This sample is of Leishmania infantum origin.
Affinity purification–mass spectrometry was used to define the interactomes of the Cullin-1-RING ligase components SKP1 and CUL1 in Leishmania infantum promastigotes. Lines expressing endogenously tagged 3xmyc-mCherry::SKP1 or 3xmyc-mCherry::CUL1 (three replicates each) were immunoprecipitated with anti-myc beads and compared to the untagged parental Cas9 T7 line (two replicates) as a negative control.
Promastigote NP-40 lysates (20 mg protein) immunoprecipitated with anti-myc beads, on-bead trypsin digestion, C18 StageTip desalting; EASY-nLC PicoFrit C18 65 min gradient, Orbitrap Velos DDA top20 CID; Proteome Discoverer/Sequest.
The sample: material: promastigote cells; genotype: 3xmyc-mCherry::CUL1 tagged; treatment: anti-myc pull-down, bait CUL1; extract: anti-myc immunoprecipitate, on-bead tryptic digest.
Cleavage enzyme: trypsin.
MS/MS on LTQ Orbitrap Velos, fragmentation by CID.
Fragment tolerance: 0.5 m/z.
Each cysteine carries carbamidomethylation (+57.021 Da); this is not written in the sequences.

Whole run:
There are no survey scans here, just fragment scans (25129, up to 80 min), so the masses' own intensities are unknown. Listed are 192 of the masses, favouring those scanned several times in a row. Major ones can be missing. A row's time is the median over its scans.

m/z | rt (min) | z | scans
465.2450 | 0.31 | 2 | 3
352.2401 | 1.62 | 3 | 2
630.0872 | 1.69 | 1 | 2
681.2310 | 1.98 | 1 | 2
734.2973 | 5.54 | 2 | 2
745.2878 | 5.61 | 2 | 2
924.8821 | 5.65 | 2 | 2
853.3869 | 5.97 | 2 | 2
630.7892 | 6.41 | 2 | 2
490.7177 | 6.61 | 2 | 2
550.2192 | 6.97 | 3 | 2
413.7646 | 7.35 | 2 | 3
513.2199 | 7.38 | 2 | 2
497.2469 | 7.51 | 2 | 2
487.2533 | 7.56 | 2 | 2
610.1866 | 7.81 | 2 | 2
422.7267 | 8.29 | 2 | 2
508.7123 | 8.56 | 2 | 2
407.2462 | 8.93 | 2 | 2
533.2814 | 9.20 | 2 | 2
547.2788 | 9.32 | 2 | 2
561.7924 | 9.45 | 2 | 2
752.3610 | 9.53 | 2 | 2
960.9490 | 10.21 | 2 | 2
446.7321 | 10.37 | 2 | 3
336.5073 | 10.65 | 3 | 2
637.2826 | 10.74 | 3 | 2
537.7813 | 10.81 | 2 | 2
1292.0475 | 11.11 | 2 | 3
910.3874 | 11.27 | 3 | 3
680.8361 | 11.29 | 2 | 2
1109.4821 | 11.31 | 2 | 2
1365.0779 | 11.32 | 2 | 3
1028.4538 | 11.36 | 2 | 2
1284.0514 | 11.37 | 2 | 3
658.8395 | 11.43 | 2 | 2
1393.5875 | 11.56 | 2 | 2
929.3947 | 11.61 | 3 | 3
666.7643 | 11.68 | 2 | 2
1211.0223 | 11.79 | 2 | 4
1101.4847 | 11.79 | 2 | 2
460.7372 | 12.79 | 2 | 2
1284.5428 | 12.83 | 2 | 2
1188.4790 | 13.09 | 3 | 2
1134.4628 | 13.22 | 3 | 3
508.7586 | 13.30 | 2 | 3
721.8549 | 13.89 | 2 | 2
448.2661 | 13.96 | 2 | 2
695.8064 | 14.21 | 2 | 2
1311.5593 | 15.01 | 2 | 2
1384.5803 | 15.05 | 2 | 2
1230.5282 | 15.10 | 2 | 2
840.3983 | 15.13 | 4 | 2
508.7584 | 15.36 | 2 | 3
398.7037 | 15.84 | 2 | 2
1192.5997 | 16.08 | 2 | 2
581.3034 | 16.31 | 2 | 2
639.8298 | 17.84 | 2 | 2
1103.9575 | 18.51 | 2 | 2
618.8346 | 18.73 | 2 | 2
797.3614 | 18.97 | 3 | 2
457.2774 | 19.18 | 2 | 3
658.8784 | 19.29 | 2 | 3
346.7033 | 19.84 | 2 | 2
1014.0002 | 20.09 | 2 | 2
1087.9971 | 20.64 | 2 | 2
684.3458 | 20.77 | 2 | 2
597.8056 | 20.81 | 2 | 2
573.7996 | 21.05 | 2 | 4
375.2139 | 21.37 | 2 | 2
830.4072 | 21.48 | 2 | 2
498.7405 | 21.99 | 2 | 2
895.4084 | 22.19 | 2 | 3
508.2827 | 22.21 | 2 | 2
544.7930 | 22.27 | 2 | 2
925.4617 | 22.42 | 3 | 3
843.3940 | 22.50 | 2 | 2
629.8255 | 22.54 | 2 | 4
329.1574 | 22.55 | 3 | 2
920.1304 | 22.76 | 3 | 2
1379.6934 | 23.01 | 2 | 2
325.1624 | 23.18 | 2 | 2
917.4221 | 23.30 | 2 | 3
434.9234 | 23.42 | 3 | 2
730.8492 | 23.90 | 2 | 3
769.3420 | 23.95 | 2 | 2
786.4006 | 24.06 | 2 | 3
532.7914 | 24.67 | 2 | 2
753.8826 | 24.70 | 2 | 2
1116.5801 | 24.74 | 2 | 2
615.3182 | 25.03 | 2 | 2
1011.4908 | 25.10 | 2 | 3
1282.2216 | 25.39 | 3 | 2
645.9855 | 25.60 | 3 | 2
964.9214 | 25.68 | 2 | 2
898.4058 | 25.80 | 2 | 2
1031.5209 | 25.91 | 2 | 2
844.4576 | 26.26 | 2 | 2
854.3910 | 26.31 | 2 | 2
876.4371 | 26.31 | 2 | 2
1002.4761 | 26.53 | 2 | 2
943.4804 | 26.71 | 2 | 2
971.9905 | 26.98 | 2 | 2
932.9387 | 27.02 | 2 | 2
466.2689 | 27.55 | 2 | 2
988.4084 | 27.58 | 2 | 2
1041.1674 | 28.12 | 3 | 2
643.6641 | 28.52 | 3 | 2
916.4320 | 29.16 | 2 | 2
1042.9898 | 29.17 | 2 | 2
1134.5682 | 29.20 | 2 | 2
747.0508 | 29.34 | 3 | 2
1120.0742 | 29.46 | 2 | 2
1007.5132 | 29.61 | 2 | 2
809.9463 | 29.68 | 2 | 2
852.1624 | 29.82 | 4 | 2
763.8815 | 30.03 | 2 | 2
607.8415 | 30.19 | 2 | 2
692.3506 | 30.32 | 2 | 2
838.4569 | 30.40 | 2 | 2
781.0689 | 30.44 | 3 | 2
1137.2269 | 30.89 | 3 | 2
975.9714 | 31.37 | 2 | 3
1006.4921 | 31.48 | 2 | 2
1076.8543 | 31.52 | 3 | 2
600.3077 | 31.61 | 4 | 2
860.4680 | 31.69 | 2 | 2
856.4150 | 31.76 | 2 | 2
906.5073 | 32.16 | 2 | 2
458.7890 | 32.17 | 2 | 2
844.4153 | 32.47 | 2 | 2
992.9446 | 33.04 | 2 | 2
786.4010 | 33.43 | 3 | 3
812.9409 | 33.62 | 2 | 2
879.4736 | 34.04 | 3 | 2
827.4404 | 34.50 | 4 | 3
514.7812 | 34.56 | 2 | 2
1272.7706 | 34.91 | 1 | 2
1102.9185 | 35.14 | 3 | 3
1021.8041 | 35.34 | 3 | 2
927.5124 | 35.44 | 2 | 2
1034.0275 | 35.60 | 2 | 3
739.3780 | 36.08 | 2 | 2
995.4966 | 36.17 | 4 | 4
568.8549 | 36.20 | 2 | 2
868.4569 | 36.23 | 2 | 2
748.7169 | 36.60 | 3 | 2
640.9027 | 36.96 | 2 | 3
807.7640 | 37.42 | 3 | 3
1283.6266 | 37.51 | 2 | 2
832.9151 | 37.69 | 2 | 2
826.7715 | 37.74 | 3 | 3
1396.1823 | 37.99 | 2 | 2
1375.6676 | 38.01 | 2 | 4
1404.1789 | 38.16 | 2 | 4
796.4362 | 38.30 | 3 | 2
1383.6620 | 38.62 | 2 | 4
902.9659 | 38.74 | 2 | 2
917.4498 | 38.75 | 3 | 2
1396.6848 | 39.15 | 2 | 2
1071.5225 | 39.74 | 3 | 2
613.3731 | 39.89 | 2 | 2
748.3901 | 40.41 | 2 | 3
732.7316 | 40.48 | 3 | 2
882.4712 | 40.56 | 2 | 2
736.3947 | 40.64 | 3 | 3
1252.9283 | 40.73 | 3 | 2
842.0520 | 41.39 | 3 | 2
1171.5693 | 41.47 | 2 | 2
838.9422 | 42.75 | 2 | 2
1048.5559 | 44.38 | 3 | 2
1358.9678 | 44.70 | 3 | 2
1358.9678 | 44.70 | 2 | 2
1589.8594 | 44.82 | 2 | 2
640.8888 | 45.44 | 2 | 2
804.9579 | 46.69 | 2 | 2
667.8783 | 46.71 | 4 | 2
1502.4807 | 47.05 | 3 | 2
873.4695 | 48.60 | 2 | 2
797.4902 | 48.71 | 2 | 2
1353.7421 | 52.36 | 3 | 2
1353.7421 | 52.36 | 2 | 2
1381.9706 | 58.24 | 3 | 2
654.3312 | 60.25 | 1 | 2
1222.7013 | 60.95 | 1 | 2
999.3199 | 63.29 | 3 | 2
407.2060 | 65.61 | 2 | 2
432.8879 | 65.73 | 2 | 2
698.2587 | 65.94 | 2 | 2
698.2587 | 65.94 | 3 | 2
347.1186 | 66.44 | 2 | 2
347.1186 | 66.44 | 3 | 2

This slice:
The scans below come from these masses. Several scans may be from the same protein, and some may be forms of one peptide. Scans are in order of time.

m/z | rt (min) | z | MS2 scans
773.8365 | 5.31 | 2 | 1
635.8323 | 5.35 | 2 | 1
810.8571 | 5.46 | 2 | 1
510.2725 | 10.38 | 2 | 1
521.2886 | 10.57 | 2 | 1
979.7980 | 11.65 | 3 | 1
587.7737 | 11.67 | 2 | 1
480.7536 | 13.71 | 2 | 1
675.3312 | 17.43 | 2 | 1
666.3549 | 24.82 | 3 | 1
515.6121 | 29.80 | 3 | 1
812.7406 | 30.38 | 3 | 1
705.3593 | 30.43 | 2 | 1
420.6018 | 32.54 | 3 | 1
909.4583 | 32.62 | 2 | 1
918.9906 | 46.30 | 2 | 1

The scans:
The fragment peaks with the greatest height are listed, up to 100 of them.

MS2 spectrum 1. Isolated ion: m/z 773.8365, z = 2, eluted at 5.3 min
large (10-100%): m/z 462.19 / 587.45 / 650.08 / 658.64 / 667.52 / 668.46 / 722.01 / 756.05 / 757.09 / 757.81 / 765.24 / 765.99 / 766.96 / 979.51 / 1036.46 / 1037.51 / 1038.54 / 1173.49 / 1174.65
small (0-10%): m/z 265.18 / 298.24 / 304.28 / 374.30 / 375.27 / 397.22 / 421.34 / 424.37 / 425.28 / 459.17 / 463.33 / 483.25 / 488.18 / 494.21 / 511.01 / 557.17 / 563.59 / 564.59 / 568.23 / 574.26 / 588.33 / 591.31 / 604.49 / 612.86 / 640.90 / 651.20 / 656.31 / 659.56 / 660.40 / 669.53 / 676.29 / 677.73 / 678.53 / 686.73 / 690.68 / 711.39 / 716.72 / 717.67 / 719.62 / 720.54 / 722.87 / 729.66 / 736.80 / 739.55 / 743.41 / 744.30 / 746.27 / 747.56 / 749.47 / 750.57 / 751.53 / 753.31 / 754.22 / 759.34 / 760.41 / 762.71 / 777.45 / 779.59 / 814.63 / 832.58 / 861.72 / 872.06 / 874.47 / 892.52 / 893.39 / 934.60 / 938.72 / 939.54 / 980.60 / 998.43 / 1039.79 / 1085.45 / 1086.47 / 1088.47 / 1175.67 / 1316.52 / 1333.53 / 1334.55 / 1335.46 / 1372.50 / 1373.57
Assignments: 304.28 is y2 +ER | 462.19 is y4 +SA | 591.31 is y5 +E | 777.45 is y7 +SV | 979.51 is y9 +SD | 1036.46 is y10 +G | 1173.49 is y11 +H | 587.45 is y11^2 | 1333.53 is y12 +C | 667.52 is y12^2 | 568.23 is b5 | 1085.45 is b10 | 1372.50 is b13 +SAE | 574.26 is y5-NH3 | 759.34 is y7-H2O | 874.47 is y8-H2O | 1316.52 is y12-NH3 | 494.21 is b4-NH3 | 753.31 is b7-NH3 | 483.25 is a4 | 765.24 is precursor-H2O^2 | 463.33 is y4 isotope | 980.60 is y9 isotope | 1037.51 is y10 isotope | 1174.65 is y11 isotope | 1334.55 is y12 isotope | 1373.57 is b13 isotope
Assignment: NVCHGSDSVESAER (confidence 99%)
Source protein: Nucleoside diphosphate kinase (LINF_320036700, A0A6L0XYD8)

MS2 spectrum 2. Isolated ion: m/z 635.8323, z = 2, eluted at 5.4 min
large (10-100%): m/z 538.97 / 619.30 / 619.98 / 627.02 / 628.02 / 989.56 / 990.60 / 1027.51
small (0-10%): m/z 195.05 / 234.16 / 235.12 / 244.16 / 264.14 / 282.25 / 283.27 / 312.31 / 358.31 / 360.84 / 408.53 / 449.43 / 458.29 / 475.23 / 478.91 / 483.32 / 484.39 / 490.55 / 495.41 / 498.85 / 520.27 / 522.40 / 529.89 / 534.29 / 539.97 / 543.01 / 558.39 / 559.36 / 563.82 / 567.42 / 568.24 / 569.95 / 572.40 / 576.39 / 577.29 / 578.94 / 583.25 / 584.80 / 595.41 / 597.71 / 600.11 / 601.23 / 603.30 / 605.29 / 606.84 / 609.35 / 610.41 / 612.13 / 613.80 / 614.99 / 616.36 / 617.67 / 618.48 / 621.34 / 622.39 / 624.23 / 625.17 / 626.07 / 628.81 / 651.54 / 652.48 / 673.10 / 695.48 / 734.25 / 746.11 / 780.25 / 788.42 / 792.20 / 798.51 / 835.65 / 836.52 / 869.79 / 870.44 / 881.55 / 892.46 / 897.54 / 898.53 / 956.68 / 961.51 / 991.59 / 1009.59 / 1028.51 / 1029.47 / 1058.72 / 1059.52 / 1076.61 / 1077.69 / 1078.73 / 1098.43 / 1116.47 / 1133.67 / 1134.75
Assignments: 244.16 is y2 +PK | 483.32 is y5 +PAA | 651.54 is y7 +PA | 892.46 is y10 +GPS | 989.56 is y11 +P | 495.41 is y11^2 | 1076.61 is y12 +S | 538.97 is y12^2 | 1133.67 is y13 +G | 567.42 is y13^2 | 195.05 is b2 +HG | 282.25 is b3 +S | 788.42 is b9 | 1027.51 is b12 +PAA | 264.14 is b3-H2O | 1009.59 is b12-H2O | 627.02 is precursor-H2O^2 | 990.60 is y11 isotope | 1028.51 is b12 isotope | 1134.75 is y13 isotope
Assignment: HGSPGPSPAPAAPK (confidence 99%)
Source protein: Mkiaa0324_protein-like_protein (LINF_360068000, A0A6L0XUB1)

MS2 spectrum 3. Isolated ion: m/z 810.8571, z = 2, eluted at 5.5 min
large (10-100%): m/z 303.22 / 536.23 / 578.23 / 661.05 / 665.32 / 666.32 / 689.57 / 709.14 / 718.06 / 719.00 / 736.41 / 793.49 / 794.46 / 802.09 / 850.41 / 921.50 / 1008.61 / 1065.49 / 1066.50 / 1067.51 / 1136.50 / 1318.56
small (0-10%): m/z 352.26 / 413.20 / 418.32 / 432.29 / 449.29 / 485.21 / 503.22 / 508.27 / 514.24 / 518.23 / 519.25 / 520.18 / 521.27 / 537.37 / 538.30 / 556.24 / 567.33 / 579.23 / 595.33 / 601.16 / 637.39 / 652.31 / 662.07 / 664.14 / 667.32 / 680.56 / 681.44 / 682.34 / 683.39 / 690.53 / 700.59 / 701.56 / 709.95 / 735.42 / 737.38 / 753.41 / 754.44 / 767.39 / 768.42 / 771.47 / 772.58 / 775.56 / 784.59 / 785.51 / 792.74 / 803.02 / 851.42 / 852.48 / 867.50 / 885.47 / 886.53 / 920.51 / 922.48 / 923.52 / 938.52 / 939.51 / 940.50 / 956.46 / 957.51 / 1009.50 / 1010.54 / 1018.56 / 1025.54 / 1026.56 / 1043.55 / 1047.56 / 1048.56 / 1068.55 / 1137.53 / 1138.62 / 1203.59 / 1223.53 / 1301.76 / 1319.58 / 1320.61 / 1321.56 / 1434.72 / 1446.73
Assignments: 303.22 is y2 +QR | 418.32 is y3 +D | 578.23 is y4 +C | 665.32 is y5 +S | 736.41 is y6 +A | 850.41 is y7 +N | 921.50 is y8 +A | 1008.61 is y9 +S | 1065.49 is y10 +G | 1136.50 is y11 +A | 1223.53 is y12 +S | 661.05 is y13^2 +P | 689.57 is y14^2 +G | 1434.72 is y15 +G | 718.06 is y15^2 | 767.39 is y16^2 +V | 485.21 is b6 | 556.24 is b7 +A | 771.47 is b10 +GSA | 885.47 is b11 +N | 956.46 is b12 +A | 1043.55 is b13 +S | 1203.59 is b14 +C | 1318.56 is b15 +D | 1446.73 is b16 +Q | 1047.56 is y10-H2O | 1048.56 is y10-NH3 | 538.30 is b7-H2O | 595.33 is b8-H2O | 682.34 is b9-H2O | 753.41 is b10-H2O | 867.50 is b11-H2O | 938.52 is b12-H2O | 939.51 is b12-NH3 | 1025.54 is b13-H2O | 802.09 is precursor-H2O^2 | 579.23 is y4 isotope | 666.32 is y5 isotope | 683.39 is b9-H2O isotope | 737.38 is y6 isotope | 754.44 is b10-H2O isotope | 851.42 is y7 isotope | 886.53 is b11 isotope | 922.48 is y8 isotope | 940.50 is b12-NH3 isotope | 957.51 is b12 isotope | 1009.50 is y9 isotope | 1066.50 is y10 isotope | 1137.53 is y11 isotope | 1319.58 is b15 isotope
Assignment: SVGGPSAGSANASCDQR (confidence 99%)
Source protein: Hypothetical_protein_-_conserved (LINF_340013300, A0A6L0XYQ8)

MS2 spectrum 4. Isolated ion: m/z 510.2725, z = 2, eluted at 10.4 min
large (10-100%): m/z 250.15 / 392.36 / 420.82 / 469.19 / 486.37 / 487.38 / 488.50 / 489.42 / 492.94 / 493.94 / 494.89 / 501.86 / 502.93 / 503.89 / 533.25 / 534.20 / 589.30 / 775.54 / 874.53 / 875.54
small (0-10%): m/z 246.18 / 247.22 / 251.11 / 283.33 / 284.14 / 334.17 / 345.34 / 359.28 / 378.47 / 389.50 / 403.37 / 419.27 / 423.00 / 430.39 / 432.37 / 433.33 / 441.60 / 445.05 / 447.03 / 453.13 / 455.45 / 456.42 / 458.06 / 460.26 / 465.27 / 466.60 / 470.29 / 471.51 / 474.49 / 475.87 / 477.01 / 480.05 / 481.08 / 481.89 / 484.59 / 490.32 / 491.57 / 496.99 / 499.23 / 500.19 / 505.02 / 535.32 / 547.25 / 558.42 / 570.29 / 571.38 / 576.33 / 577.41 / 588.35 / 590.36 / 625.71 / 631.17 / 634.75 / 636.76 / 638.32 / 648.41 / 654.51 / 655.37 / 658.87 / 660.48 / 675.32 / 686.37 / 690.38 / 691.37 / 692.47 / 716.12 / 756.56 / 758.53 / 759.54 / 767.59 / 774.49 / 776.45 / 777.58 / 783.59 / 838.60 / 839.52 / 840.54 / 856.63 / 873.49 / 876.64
Assignments: none
Assignment: no peptide assigned

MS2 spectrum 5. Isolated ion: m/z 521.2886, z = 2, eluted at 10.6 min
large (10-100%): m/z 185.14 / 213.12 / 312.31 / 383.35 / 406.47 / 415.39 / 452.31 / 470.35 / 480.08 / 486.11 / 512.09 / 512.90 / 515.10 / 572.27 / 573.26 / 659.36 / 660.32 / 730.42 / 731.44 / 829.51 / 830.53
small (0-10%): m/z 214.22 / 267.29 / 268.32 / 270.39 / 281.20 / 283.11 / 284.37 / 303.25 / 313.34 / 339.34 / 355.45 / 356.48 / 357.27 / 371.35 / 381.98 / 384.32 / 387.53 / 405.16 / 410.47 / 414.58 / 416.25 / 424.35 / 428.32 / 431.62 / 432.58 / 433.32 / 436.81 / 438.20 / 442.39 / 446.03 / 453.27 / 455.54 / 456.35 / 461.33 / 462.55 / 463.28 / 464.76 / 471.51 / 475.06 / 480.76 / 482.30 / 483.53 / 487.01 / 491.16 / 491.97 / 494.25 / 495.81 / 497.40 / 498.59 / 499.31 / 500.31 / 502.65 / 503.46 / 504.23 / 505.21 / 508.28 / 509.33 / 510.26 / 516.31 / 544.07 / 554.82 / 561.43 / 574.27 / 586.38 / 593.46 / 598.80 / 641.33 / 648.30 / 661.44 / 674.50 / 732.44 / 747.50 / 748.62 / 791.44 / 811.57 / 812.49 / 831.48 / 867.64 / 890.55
Assignments: 303.25 is y3 +GAR | 572.27 is y6 +GPD | 659.36 is y7 +S | 730.42 is y8 +A | 829.51 is y9 +V | 415.39 is y9^2 | 213.12 is b2 +VI | 312.31 is b3 +V | 383.35 is b4 +A | 470.35 is b5 +S | 406.47 is y9-H2O^2 | 452.31 is b5-H2O | 509.33 is b6-H2O | 185.14 is a2 | 284.37 is a3 | 442.39 is a5 | 512.09 is precursor-H2O^2 | 384.32 is b4 isotope | 453.27 is b5-H2O isotope | 471.51 is b5 isotope | 510.26 is b6-H2O isotope | 573.26 is y6 isotope | 660.32 is y7 isotope | 731.44 is y8 isotope | 830.53 is y9 isotope
Assignment: VIVASGPDGAR (confidence 99%)
Source protein: Enoyl-CoA_reductase_-_putative (LINF_250024400, A0A6L0XF70)

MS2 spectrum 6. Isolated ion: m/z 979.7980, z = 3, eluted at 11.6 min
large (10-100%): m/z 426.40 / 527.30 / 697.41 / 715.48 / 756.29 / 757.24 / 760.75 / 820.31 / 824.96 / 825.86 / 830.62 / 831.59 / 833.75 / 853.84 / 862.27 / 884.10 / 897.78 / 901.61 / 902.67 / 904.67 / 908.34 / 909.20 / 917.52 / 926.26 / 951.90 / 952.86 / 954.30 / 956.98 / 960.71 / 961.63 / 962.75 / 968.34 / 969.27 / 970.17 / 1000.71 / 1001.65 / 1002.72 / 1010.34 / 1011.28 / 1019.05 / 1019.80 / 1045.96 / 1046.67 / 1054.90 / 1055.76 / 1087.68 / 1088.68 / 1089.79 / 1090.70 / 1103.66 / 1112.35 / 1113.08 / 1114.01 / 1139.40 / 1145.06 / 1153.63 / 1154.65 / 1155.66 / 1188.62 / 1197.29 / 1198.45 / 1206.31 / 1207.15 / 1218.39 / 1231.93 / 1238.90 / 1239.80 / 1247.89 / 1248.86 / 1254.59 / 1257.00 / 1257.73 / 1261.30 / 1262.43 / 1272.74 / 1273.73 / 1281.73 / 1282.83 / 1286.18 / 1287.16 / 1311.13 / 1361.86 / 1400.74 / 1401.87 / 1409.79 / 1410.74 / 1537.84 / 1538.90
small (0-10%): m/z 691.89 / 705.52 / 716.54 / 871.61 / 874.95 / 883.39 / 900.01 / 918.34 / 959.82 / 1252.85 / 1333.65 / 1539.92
Assignments: 426.40 is y4 | 527.30 is y5 +T | 715.48 is y7 +ST | 830.62 is y8 +D | 901.61 is y9 +A | 1000.71 is y10 +V | 1087.68 is y11 +S | 1272.74 is y13 +GQ | 1400.74 is y14 +Q | 1089.79 is y20^2 | 1261.30 is y23^2 +SQQ | 1153.63 is b10 | 1281.73 is b11 +Q | 1409.79 is b12 +Q | 705.52 is b12^2 | 1537.84 is b13 +Q | 833.75 is b14^2 +Q | 862.27 is b15^2 +G | 926.26 is b16^2 +Q | 1019.05 is b18^2 +SV | 1054.90 is b19^2 +A | 1112.35 is b20^2 +D | 1155.66 is b21^2 +S | 1206.31 is b22^2 +T | 1257.00 is b23^2 +T | 1333.65 is b25^2 +PG | 960.71 is b17-H2O^2 | 1010.34 is b18-H2O^2 | 1197.29 is b22-H2O^2 | 1247.89 is b23-H2O^2 | 716.54 is y7 isotope | 831.59 is y8 isotope | 902.67 is y9 isotope | 1001.65 is y10 isotope | 1088.68 is y11 isotope | 1154.65 is b10 isotope | 1273.73 is y13 isotope | 1282.83 is b11 isotope | 1410.74 is b12 isotope | 1538.90 is b13 isotope
Assignment: SETVSQQHQQQQQQGQSVADSTTPGPR (confidence 99%)
Source protein: Putative RNA guanylyltransferase (LINJ_32_1420, A4I7V3)

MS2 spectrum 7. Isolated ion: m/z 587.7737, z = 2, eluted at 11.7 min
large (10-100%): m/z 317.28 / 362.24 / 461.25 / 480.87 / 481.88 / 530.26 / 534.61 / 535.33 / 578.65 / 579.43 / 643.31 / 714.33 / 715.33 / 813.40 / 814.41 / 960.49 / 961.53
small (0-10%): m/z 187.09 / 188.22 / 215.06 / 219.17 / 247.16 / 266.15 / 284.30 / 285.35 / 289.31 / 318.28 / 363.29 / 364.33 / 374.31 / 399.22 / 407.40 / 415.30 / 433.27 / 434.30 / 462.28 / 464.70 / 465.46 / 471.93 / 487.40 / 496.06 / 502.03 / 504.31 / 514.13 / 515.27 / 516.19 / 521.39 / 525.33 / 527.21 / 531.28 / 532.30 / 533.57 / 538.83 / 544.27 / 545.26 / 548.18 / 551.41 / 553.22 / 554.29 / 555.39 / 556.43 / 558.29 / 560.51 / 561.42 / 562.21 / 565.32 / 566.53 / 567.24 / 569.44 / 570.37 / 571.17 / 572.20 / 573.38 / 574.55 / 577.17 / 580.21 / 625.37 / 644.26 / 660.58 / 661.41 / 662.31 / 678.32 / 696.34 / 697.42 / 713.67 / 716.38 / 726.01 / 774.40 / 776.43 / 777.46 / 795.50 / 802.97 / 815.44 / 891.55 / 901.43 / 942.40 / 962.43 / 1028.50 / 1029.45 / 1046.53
Assignments: 284.30 is y2 +HK | 399.22 is y3 +D | 643.31 is y5 +ED | 714.33 is y6 +A | 813.40 is y7 +V | 960.49 is y8 +F | 480.87 is y8^2 | 530.26 is y9^2 +V | 215.06 is b2 +DV | 362.24 is b3 +F | 461.25 is b4 +V | 532.30 is b5 +A | 661.41 is b6 +E | 776.43 is b7 +D | 1028.50 is b9 +DH | 266.15 is y2-H2O | 625.37 is y5-H2O | 696.34 is y6-H2O | 942.40 is y8-H2O | 187.09 is a2 | 433.27 is a4 | 504.31 is a5 | 578.65 is precursor-H2O^2 | 363.29 is b3 isotope | 462.28 is b4 isotope | 644.26 is y5 isotope | 662.31 is b6 isotope | 697.42 is y6-H2O isotope | 715.33 is y6 isotope | 777.46 is b7 isotope | 814.41 is y7 isotope | 961.53 is y8 isotope | 1029.45 is b9 isotope
Assignment: DVFVAEDDHK (confidence 99%)
Source protein: Glutaminyl_cyclase_-_putative (LINF_050014700, A0A6L0WHU8)

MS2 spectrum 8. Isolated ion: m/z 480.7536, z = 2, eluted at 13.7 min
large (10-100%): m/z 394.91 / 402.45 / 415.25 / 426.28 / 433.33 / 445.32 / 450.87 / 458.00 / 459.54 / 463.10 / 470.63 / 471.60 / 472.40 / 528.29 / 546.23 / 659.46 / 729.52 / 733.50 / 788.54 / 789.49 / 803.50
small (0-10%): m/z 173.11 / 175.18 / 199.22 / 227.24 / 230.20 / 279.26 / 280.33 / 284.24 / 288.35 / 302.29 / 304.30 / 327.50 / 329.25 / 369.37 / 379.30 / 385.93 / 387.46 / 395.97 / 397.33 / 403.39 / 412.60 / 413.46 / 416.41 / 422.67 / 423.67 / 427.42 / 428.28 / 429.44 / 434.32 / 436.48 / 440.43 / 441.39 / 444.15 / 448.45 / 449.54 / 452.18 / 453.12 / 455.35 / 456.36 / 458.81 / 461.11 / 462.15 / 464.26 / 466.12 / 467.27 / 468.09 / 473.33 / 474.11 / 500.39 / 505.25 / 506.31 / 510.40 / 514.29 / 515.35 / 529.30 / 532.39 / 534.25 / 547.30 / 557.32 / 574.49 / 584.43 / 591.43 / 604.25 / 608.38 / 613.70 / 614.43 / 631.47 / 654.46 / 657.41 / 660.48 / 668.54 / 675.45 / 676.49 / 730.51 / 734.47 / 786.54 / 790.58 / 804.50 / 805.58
Assignments: 175.18 is y1 +R | 304.30 is y2 +E | 433.33 is y3 +E | 546.23 is y4 +L | 659.46 is y5 +L | 788.54 is y6 +E | 394.91 is y6^2 | 445.32 is y7^2 +T | 173.11 is b2 +AT | 302.29 is b3 +E | 415.25 is b4 +L | 528.29 is b5 +L | 657.41 is b6 +E | 786.54 is b7 +E | 284.24 is b3-H2O | 397.33 is b4-H2O | 510.40 is b5-H2O | 471.60 is precursor-H2O^2 | 416.41 is b4 isotope | 434.32 is y3 isotope | 547.30 is y4 isotope | 660.48 is y5 isotope | 789.49 is y6 isotope
Assignment: ATELLEER (confidence 99%)
Source protein: Mkiaa0324_protein-like_protein (LINF_360068000, A0A6L0XUB1)

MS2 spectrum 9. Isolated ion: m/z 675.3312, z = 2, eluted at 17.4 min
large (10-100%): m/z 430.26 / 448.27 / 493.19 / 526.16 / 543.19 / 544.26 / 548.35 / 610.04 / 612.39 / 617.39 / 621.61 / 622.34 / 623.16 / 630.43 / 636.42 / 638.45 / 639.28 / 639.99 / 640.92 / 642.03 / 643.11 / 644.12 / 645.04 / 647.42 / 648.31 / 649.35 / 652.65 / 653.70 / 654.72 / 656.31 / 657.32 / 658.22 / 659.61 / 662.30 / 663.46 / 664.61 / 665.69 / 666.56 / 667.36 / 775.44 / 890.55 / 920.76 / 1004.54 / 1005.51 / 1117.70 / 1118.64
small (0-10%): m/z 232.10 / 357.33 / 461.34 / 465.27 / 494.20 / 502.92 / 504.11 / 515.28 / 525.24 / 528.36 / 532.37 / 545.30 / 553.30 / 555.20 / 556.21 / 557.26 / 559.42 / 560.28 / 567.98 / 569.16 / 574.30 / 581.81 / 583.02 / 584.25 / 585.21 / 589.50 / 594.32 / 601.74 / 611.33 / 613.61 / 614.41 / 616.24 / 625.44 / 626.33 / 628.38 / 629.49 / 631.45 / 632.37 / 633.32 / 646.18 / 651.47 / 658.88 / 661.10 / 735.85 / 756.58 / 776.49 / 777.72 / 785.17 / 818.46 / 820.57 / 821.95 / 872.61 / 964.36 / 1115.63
Assignments: 461.34 is y4 | 548.35 is y5 +S | 662.30 is y6 +N | 775.44 is y7 +L | 890.55 is y8 +D | 1004.54 is y9 +N | 502.92 is y9^2 | 1117.70 is y10 +I | 559.42 is y10^2 | 232.10 is b2 +AC | 574.30 is b5 +IND | 1115.63 is b10 | 872.61 is y8-H2O | 556.21 is b5-H2O | 665.69 is precursor-H2O^2 | 1005.51 is y9 isotope | 1118.64 is y10 isotope
Assignment: ACINDLNSNLSK selected as M+1 (confidence 99%)
Source protein: Hypothetical_protein_-__conserved (LINF_090022700, A0A6L0WLS0)

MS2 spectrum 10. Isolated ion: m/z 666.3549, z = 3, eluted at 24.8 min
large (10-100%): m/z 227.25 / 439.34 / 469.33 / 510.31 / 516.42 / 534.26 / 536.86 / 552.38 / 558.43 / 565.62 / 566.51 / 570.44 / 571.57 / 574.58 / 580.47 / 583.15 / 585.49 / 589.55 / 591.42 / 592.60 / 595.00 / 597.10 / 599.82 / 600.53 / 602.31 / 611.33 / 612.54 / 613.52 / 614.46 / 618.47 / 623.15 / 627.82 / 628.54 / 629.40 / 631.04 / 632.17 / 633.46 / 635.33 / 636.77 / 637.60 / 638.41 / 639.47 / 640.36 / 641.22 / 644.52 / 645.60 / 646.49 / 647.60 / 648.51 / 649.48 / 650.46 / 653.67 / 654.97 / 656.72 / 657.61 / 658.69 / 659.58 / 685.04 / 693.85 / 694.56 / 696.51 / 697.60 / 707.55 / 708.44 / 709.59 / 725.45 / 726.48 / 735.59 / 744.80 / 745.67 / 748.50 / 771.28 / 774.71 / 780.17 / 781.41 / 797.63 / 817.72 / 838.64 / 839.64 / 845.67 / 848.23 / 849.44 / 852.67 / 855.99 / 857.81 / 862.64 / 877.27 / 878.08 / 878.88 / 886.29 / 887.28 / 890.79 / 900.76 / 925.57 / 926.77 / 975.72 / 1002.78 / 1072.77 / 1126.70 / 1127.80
Assignments: 439.34 is y3 +YTR | 510.31 is y4 +A | 611.33 is y5 +T | 725.45 is y6 +N | 838.64 is y7 +I | 925.57 is y8 +S | 648.51 is y12^2 | 886.29 is y17^2 | 227.25 is b2 +LL | 536.86 is b11^2 | 580.47 is b12^2 +S | 636.77 is b13^2 +I | 693.85 is b14^2 +N | 780.17 is b16^2 +TA | 726.48 is y6 isotope
Assignment: LLGPSPHEAVASINTAYTR (confidence 99%)
Source protein: Glutaminyl_cyclase_-_putative (LINF_050014700, A0A6L0WHU8)

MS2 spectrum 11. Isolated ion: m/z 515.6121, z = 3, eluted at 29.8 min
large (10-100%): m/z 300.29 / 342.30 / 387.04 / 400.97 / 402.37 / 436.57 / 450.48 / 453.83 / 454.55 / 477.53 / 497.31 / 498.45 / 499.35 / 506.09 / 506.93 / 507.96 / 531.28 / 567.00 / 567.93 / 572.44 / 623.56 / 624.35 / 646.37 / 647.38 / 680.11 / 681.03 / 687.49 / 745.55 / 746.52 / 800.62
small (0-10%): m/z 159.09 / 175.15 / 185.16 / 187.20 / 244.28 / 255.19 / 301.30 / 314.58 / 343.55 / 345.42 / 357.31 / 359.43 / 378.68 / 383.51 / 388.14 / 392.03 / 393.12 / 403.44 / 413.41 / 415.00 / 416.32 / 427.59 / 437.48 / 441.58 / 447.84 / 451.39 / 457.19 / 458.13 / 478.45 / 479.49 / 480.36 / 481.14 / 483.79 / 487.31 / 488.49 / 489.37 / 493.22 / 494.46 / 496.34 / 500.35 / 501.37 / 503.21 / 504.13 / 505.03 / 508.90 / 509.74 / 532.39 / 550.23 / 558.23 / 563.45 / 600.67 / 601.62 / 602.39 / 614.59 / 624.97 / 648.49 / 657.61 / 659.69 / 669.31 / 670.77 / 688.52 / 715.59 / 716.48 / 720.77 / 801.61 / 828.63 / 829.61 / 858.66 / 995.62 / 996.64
Assignments: 175.15 is y1 +R | 345.42 is y3 +LG | 402.37 is y4 +G | 531.28 is y5 +E | 646.37 is y6 +D | 745.55 is y7 +V | 858.66 is y8 +L | 995.62 is y9 +H | 498.45 is y9^2 | 567.00 is y10^2 +H | 623.56 is y11^2 +L | 680.11 is y12^2 +L | 453.83 is y12^3 | 477.53 is y13^3 +A | 187.20 is b2 +DA | 300.29 is b3 +L | 413.41 is b4 +L | 687.49 is b6 +HH | 800.62 is b7 +L | 400.97 is b7^2 | 450.48 is b8^2 +V | 507.96 is b9^2 +D | 572.44 is b10^2 +E | 403.44 is y4 isotope | 647.38 is y6 isotope | 688.52 is b6 isotope | 801.61 is b7 isotope
Assignment: DALLHHLVDEGLGR (confidence 99%)
Source protein: Glutaminyl_cyclase_-_putative (LINF_050014700, A0A6L0WHU8)

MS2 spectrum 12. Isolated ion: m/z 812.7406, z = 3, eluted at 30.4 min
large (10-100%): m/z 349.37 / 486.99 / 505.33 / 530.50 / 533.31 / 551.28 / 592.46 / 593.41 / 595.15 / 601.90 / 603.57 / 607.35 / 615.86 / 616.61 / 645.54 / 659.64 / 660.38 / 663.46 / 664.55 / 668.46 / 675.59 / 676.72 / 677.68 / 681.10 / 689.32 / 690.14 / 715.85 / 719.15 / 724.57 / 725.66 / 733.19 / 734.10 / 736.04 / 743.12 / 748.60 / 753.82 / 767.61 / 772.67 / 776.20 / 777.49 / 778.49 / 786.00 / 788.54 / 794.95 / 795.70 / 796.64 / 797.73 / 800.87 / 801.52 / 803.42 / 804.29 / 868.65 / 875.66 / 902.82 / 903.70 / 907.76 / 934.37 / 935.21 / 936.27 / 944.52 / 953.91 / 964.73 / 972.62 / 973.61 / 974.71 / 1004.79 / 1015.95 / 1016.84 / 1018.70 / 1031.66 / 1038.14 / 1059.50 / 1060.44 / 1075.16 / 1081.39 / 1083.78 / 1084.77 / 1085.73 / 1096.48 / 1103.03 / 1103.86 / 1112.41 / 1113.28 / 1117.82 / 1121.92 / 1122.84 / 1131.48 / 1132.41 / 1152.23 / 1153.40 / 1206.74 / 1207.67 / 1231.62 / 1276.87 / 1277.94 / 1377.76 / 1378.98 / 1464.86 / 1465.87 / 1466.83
Assignments: 660.38 is y5 | 788.54 is y6 +Q | 972.62 is y8 +PS | 486.99 is y8^2 | 1059.50 is y9 +S | 530.50 is y9^2 | 1206.74 is y10 +F | 1466.83 is y12 +IF | 615.86 is b10^2 | 1377.76 is b11 +F | 689.32 is b11^2 | 1464.86 is b12 +S | 733.19 is b12^2 | 1075.16 is b18^2 | 1131.48 is b19^2 +L | 973.61 is y8 isotope | 1060.44 is y9 isotope | 1207.67 is y10 isotope | 1465.87 is b12 isotope
Assignment: YLNTINHNIFFSPSQQEDLR (confidence 99%)
Source protein: Glutaminyl_cyclase_-_putative (LINF_050014700, A0A6L0WHU8)

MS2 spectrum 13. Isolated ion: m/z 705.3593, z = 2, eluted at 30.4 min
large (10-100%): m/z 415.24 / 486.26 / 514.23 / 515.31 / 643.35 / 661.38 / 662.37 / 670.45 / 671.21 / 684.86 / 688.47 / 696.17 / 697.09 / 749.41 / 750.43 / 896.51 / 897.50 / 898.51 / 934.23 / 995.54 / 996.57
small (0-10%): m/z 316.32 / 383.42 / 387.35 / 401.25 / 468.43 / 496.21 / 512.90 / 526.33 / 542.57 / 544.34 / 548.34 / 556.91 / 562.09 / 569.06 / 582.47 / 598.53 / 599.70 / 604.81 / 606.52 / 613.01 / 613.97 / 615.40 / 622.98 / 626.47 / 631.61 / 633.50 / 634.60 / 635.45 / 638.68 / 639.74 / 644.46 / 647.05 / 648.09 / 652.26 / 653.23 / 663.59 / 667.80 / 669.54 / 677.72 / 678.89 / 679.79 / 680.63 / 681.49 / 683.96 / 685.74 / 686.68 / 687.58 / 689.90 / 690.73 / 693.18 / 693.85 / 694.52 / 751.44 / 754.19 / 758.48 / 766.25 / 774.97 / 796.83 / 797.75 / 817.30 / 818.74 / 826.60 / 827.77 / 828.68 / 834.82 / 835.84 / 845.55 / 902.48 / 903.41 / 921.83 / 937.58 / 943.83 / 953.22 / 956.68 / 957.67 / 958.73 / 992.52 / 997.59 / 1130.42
Assignments: 652.26 is y5 | 749.41 is y6 +P | 896.51 is y7 +F | 995.54 is y8 +V | 415.24 is b4 | 514.23 is b5 +V | 661.38 is b6 +F | 758.48 is b7 +P | 845.55 is b8 +S | 992.52 is b9 +F | 401.25 is y3-NH3 | 496.21 is b5-H2O | 643.35 is b6-H2O | 387.35 is a4 | 486.26 is a5 | 696.17 is precursor-H2O^2 | 515.31 is b5 isotope | 644.46 is b6-H2O isotope | 662.37 is b6 isotope | 750.43 is y6 isotope | 897.50 is y7 isotope | 996.57 is y8 isotope
Assignment: LSDVVFPSFNER (confidence 99%)
Source protein: Hypothetical_protein_-_conserved (LINF_340013300, A0A6L0XYQ8)

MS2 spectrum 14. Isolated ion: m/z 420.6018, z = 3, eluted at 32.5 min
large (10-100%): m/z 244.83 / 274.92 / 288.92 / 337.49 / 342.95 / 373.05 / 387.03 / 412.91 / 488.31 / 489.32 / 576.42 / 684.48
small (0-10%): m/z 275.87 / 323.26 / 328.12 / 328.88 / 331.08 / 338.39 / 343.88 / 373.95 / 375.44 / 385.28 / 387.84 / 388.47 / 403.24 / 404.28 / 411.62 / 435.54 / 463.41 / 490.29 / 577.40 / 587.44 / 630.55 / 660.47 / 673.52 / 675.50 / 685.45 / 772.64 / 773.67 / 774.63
Assignments: 488.31 is y4 | 244.83 is y4^2 | 587.44 is y5 +V | 684.48 is y6 +P | 342.95 is y6^2 | 576.42 is b5 | 288.92 is b5^2 | 673.52 is b6 +P | 337.49 is b6^2 | 772.64 is b7 +V | 387.03 is b7^2 | 489.32 is y4 isotope | 577.40 is b5 isotope | 685.45 is y6 isotope
Assignment: VLHLIPVPFPK (confidence 98%)
Source protein: Glutaminyl_cyclase_-_putative (LINF_050014700, A0A6L0WHU8)

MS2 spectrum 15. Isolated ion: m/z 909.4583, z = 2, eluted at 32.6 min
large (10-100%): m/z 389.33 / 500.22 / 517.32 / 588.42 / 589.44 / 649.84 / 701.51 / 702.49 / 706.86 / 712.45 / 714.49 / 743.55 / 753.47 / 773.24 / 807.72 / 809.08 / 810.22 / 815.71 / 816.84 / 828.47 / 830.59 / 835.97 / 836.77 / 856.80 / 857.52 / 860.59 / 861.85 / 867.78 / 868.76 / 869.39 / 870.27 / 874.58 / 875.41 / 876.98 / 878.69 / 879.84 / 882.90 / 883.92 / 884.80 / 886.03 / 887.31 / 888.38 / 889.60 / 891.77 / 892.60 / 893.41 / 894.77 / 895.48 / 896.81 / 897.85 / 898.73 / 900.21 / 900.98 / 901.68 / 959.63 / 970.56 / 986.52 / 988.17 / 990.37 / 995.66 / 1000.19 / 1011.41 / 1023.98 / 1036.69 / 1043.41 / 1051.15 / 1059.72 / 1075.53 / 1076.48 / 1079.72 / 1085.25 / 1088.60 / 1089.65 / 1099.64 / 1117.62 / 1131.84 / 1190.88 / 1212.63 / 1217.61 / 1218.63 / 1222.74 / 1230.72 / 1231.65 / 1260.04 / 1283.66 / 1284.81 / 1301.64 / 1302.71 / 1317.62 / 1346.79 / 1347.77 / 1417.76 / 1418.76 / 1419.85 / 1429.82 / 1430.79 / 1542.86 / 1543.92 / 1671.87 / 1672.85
Assignments: 389.33 is y3 +LEK | 517.32 is y4 +Q | 588.42 is y5 +A | 701.51 is y6 +L | 830.59 is y7 +E | 959.63 is y8 +E | 1088.60 is y9 +E | 1217.61 is y10 +E | 1346.79 is y11 +E | 1417.76 is y12 +A | 1117.62 is b10 | 1230.72 is b11 +L | 1301.64 is b12 +A | 1429.82 is b13 +Q | 1542.86 is b14 +L | 1671.87 is b15 +E | 712.45 is b7-H2O | 970.56 is b9-H2O | 1099.64 is b10-H2O | 1212.63 is b11-H2O | 1283.66 is b12-H2O | 900.21 is precursor-H2O^2 | 589.44 is y5 isotope | 1089.65 is y9 isotope | 1218.63 is y10 isotope | 1284.81 is b12-H2O isotope | 1302.71 is b12 isotope | 1347.77 is y11 isotope | 1418.76 is y12 isotope | 1430.79 is b13 isotope | 1543.92 is b14 isotope | 1672.85 is b15 isotope
Assignment: VSLTAEEEEELAQLEK (confidence 99%)
Source protein: Hypothetical_protein_-_conserved (LINF_260024900, A0A6L0XGR3)

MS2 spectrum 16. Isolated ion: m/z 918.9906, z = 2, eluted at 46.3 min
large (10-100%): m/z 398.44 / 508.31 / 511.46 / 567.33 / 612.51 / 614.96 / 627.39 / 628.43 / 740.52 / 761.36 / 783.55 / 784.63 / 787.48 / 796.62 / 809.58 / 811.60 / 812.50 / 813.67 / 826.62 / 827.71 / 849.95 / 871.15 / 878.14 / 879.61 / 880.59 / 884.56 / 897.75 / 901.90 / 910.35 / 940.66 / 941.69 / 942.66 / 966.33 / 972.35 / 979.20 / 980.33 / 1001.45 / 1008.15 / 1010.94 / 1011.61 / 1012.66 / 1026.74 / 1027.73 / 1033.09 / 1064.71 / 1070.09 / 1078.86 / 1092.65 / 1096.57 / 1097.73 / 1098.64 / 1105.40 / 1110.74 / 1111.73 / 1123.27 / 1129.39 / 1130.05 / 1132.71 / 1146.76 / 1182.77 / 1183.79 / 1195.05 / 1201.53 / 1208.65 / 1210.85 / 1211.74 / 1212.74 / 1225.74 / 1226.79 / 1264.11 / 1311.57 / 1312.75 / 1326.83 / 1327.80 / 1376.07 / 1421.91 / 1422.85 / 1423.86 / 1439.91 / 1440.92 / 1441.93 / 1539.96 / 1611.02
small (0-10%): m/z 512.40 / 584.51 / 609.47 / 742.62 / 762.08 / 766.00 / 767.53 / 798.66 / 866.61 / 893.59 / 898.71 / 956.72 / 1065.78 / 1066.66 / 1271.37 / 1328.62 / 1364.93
Assignments: 627.39 is y5 | 740.52 is y6 +L | 811.60 is y7 +A | 940.66 is y8 +E | 1011.61 is y9 +A | 1110.74 is y10 +V | 1225.74 is y11 +D | 1326.83 is y12 +T | 1439.91 is y13 +L | 398.44 is b4 | 511.46 is b5 +L | 612.51 is b6 +T | 826.62 is b8 +DV | 897.75 is b9 +A | 1026.74 is b10 +E | 1097.73 is b11 +A | 1210.85 is b12 +L | 1440.92 is b14 +TE | 609.47 is y5-H2O | 1421.91 is y13-H2O | 809.58 is b8-NH3 | 879.61 is b9-H2O | 1423.86 is b14-NH3 | 584.51 is a6 | 798.66 is a8 | 1422.85 is b14-H2O or y13-NH3 | 910.35 is precursor-H2O^2 | 628.43 is y5 isotope | 812.50 is y7 isotope | 827.71 is b8 isotope | 898.71 is b9 isotope | 941.69 is y8 isotope | 1027.73 is b10 isotope | 1098.64 is b11 isotope | 1211.74 is b12 isotope | 1226.79 is y11 isotope | 1441.93 is b14 isotope
Assignment: NIAVLTDVAEALTESYK (confidence 90%)
Source protein: Glutaminyl_cyclase_-_putative (LINF_050014700, A0A6L0WHU8)

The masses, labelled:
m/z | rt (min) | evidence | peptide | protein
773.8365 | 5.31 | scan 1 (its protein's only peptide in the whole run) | NVCHGSDSVESAER | Nucleoside diphosphate kinase (A0A6L0XYD8) (rests on one peptide)
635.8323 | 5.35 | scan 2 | HGSPGPSPAPAAPK | Mkiaa0324_protein-like_protein (A0A6L0XUB1)
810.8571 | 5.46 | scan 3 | SVGGPSAGSANASCDQR | Hypothetical_protein_-_conserved (A0A6L0XYQ8)
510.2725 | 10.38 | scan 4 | unknown | -
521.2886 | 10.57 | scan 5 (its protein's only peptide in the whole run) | VIVASGPDGAR | Enoyl-CoA_reductase_-_putative (A0A6L0XF70) (rests on one peptide)
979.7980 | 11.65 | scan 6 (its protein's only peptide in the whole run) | SETVSQQHQQQQQQGQSVADSTTPGPR | Putative RNA guanylyltransferase (A4I7V3) (rests on one peptide)
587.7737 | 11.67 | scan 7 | DVFVAEDDHK | Glutaminyl_cyclase_-_putative (A0A6L0WHU8)
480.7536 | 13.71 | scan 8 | ATELLEER | Mkiaa0324_protein-like_protein (A0A6L0XUB1)
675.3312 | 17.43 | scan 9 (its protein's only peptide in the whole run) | ACINDLNSNLSK selected as M+1 | Hypothetical_protein_-__conserved (A0A6L0WLS0) (rests on one peptide)
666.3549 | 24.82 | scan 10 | LLGPSPHEAVASINTAYTR | Glutaminyl_cyclase_-_putative (A0A6L0WHU8)
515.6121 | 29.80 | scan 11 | DALLHHLVDEGLGR | Glutaminyl_cyclase_-_putative (A0A6L0WHU8)
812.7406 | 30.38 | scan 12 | YLNTINHNIFFSPSQQEDLR | Glutaminyl_cyclase_-_putative (A0A6L0WHU8)
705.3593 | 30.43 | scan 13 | LSDVVFPSFNER | Hypothetical_protein_-_conserved (A0A6L0XYQ8)
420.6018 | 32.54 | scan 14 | VLHLIPVPFPK | Glutaminyl_cyclase_-_putative (A0A6L0WHU8)
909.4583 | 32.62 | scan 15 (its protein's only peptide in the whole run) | VSLTAEEEEELAQLEK | Hypothetical_protein_-_conserved (A0A6L0XGR3) (rests on one peptide)
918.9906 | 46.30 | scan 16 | NIAVLTDVAEALTESYK | Glutaminyl_cyclase_-_putative (A0A6L0WHU8)

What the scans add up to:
- Scans 2 and 8: 2 peptides of Mkiaa0324_protein-like_protein (LINF_360068000, A0A6L0XUB1). These scans cover residues 381-388 and 412-425 of its 500 residues.
- Scans 3 and 13: 2 peptides of Hypothetical_protein_-_conserved (LINF_340013300, A0A6L0XYQ8). These scans cover residues 187-203 and 383-394 of its 469 residues.
- Scans 7, 10, 11, 12, 14 and 16: 6 peptides of Glutaminyl_cyclase_-_putative (LINF_050014700, A0A6L0WHU8). These scans cover residues 231-244, 489-505, 729-747, 818-837, 841-850 and 858-868 of its 907 residues.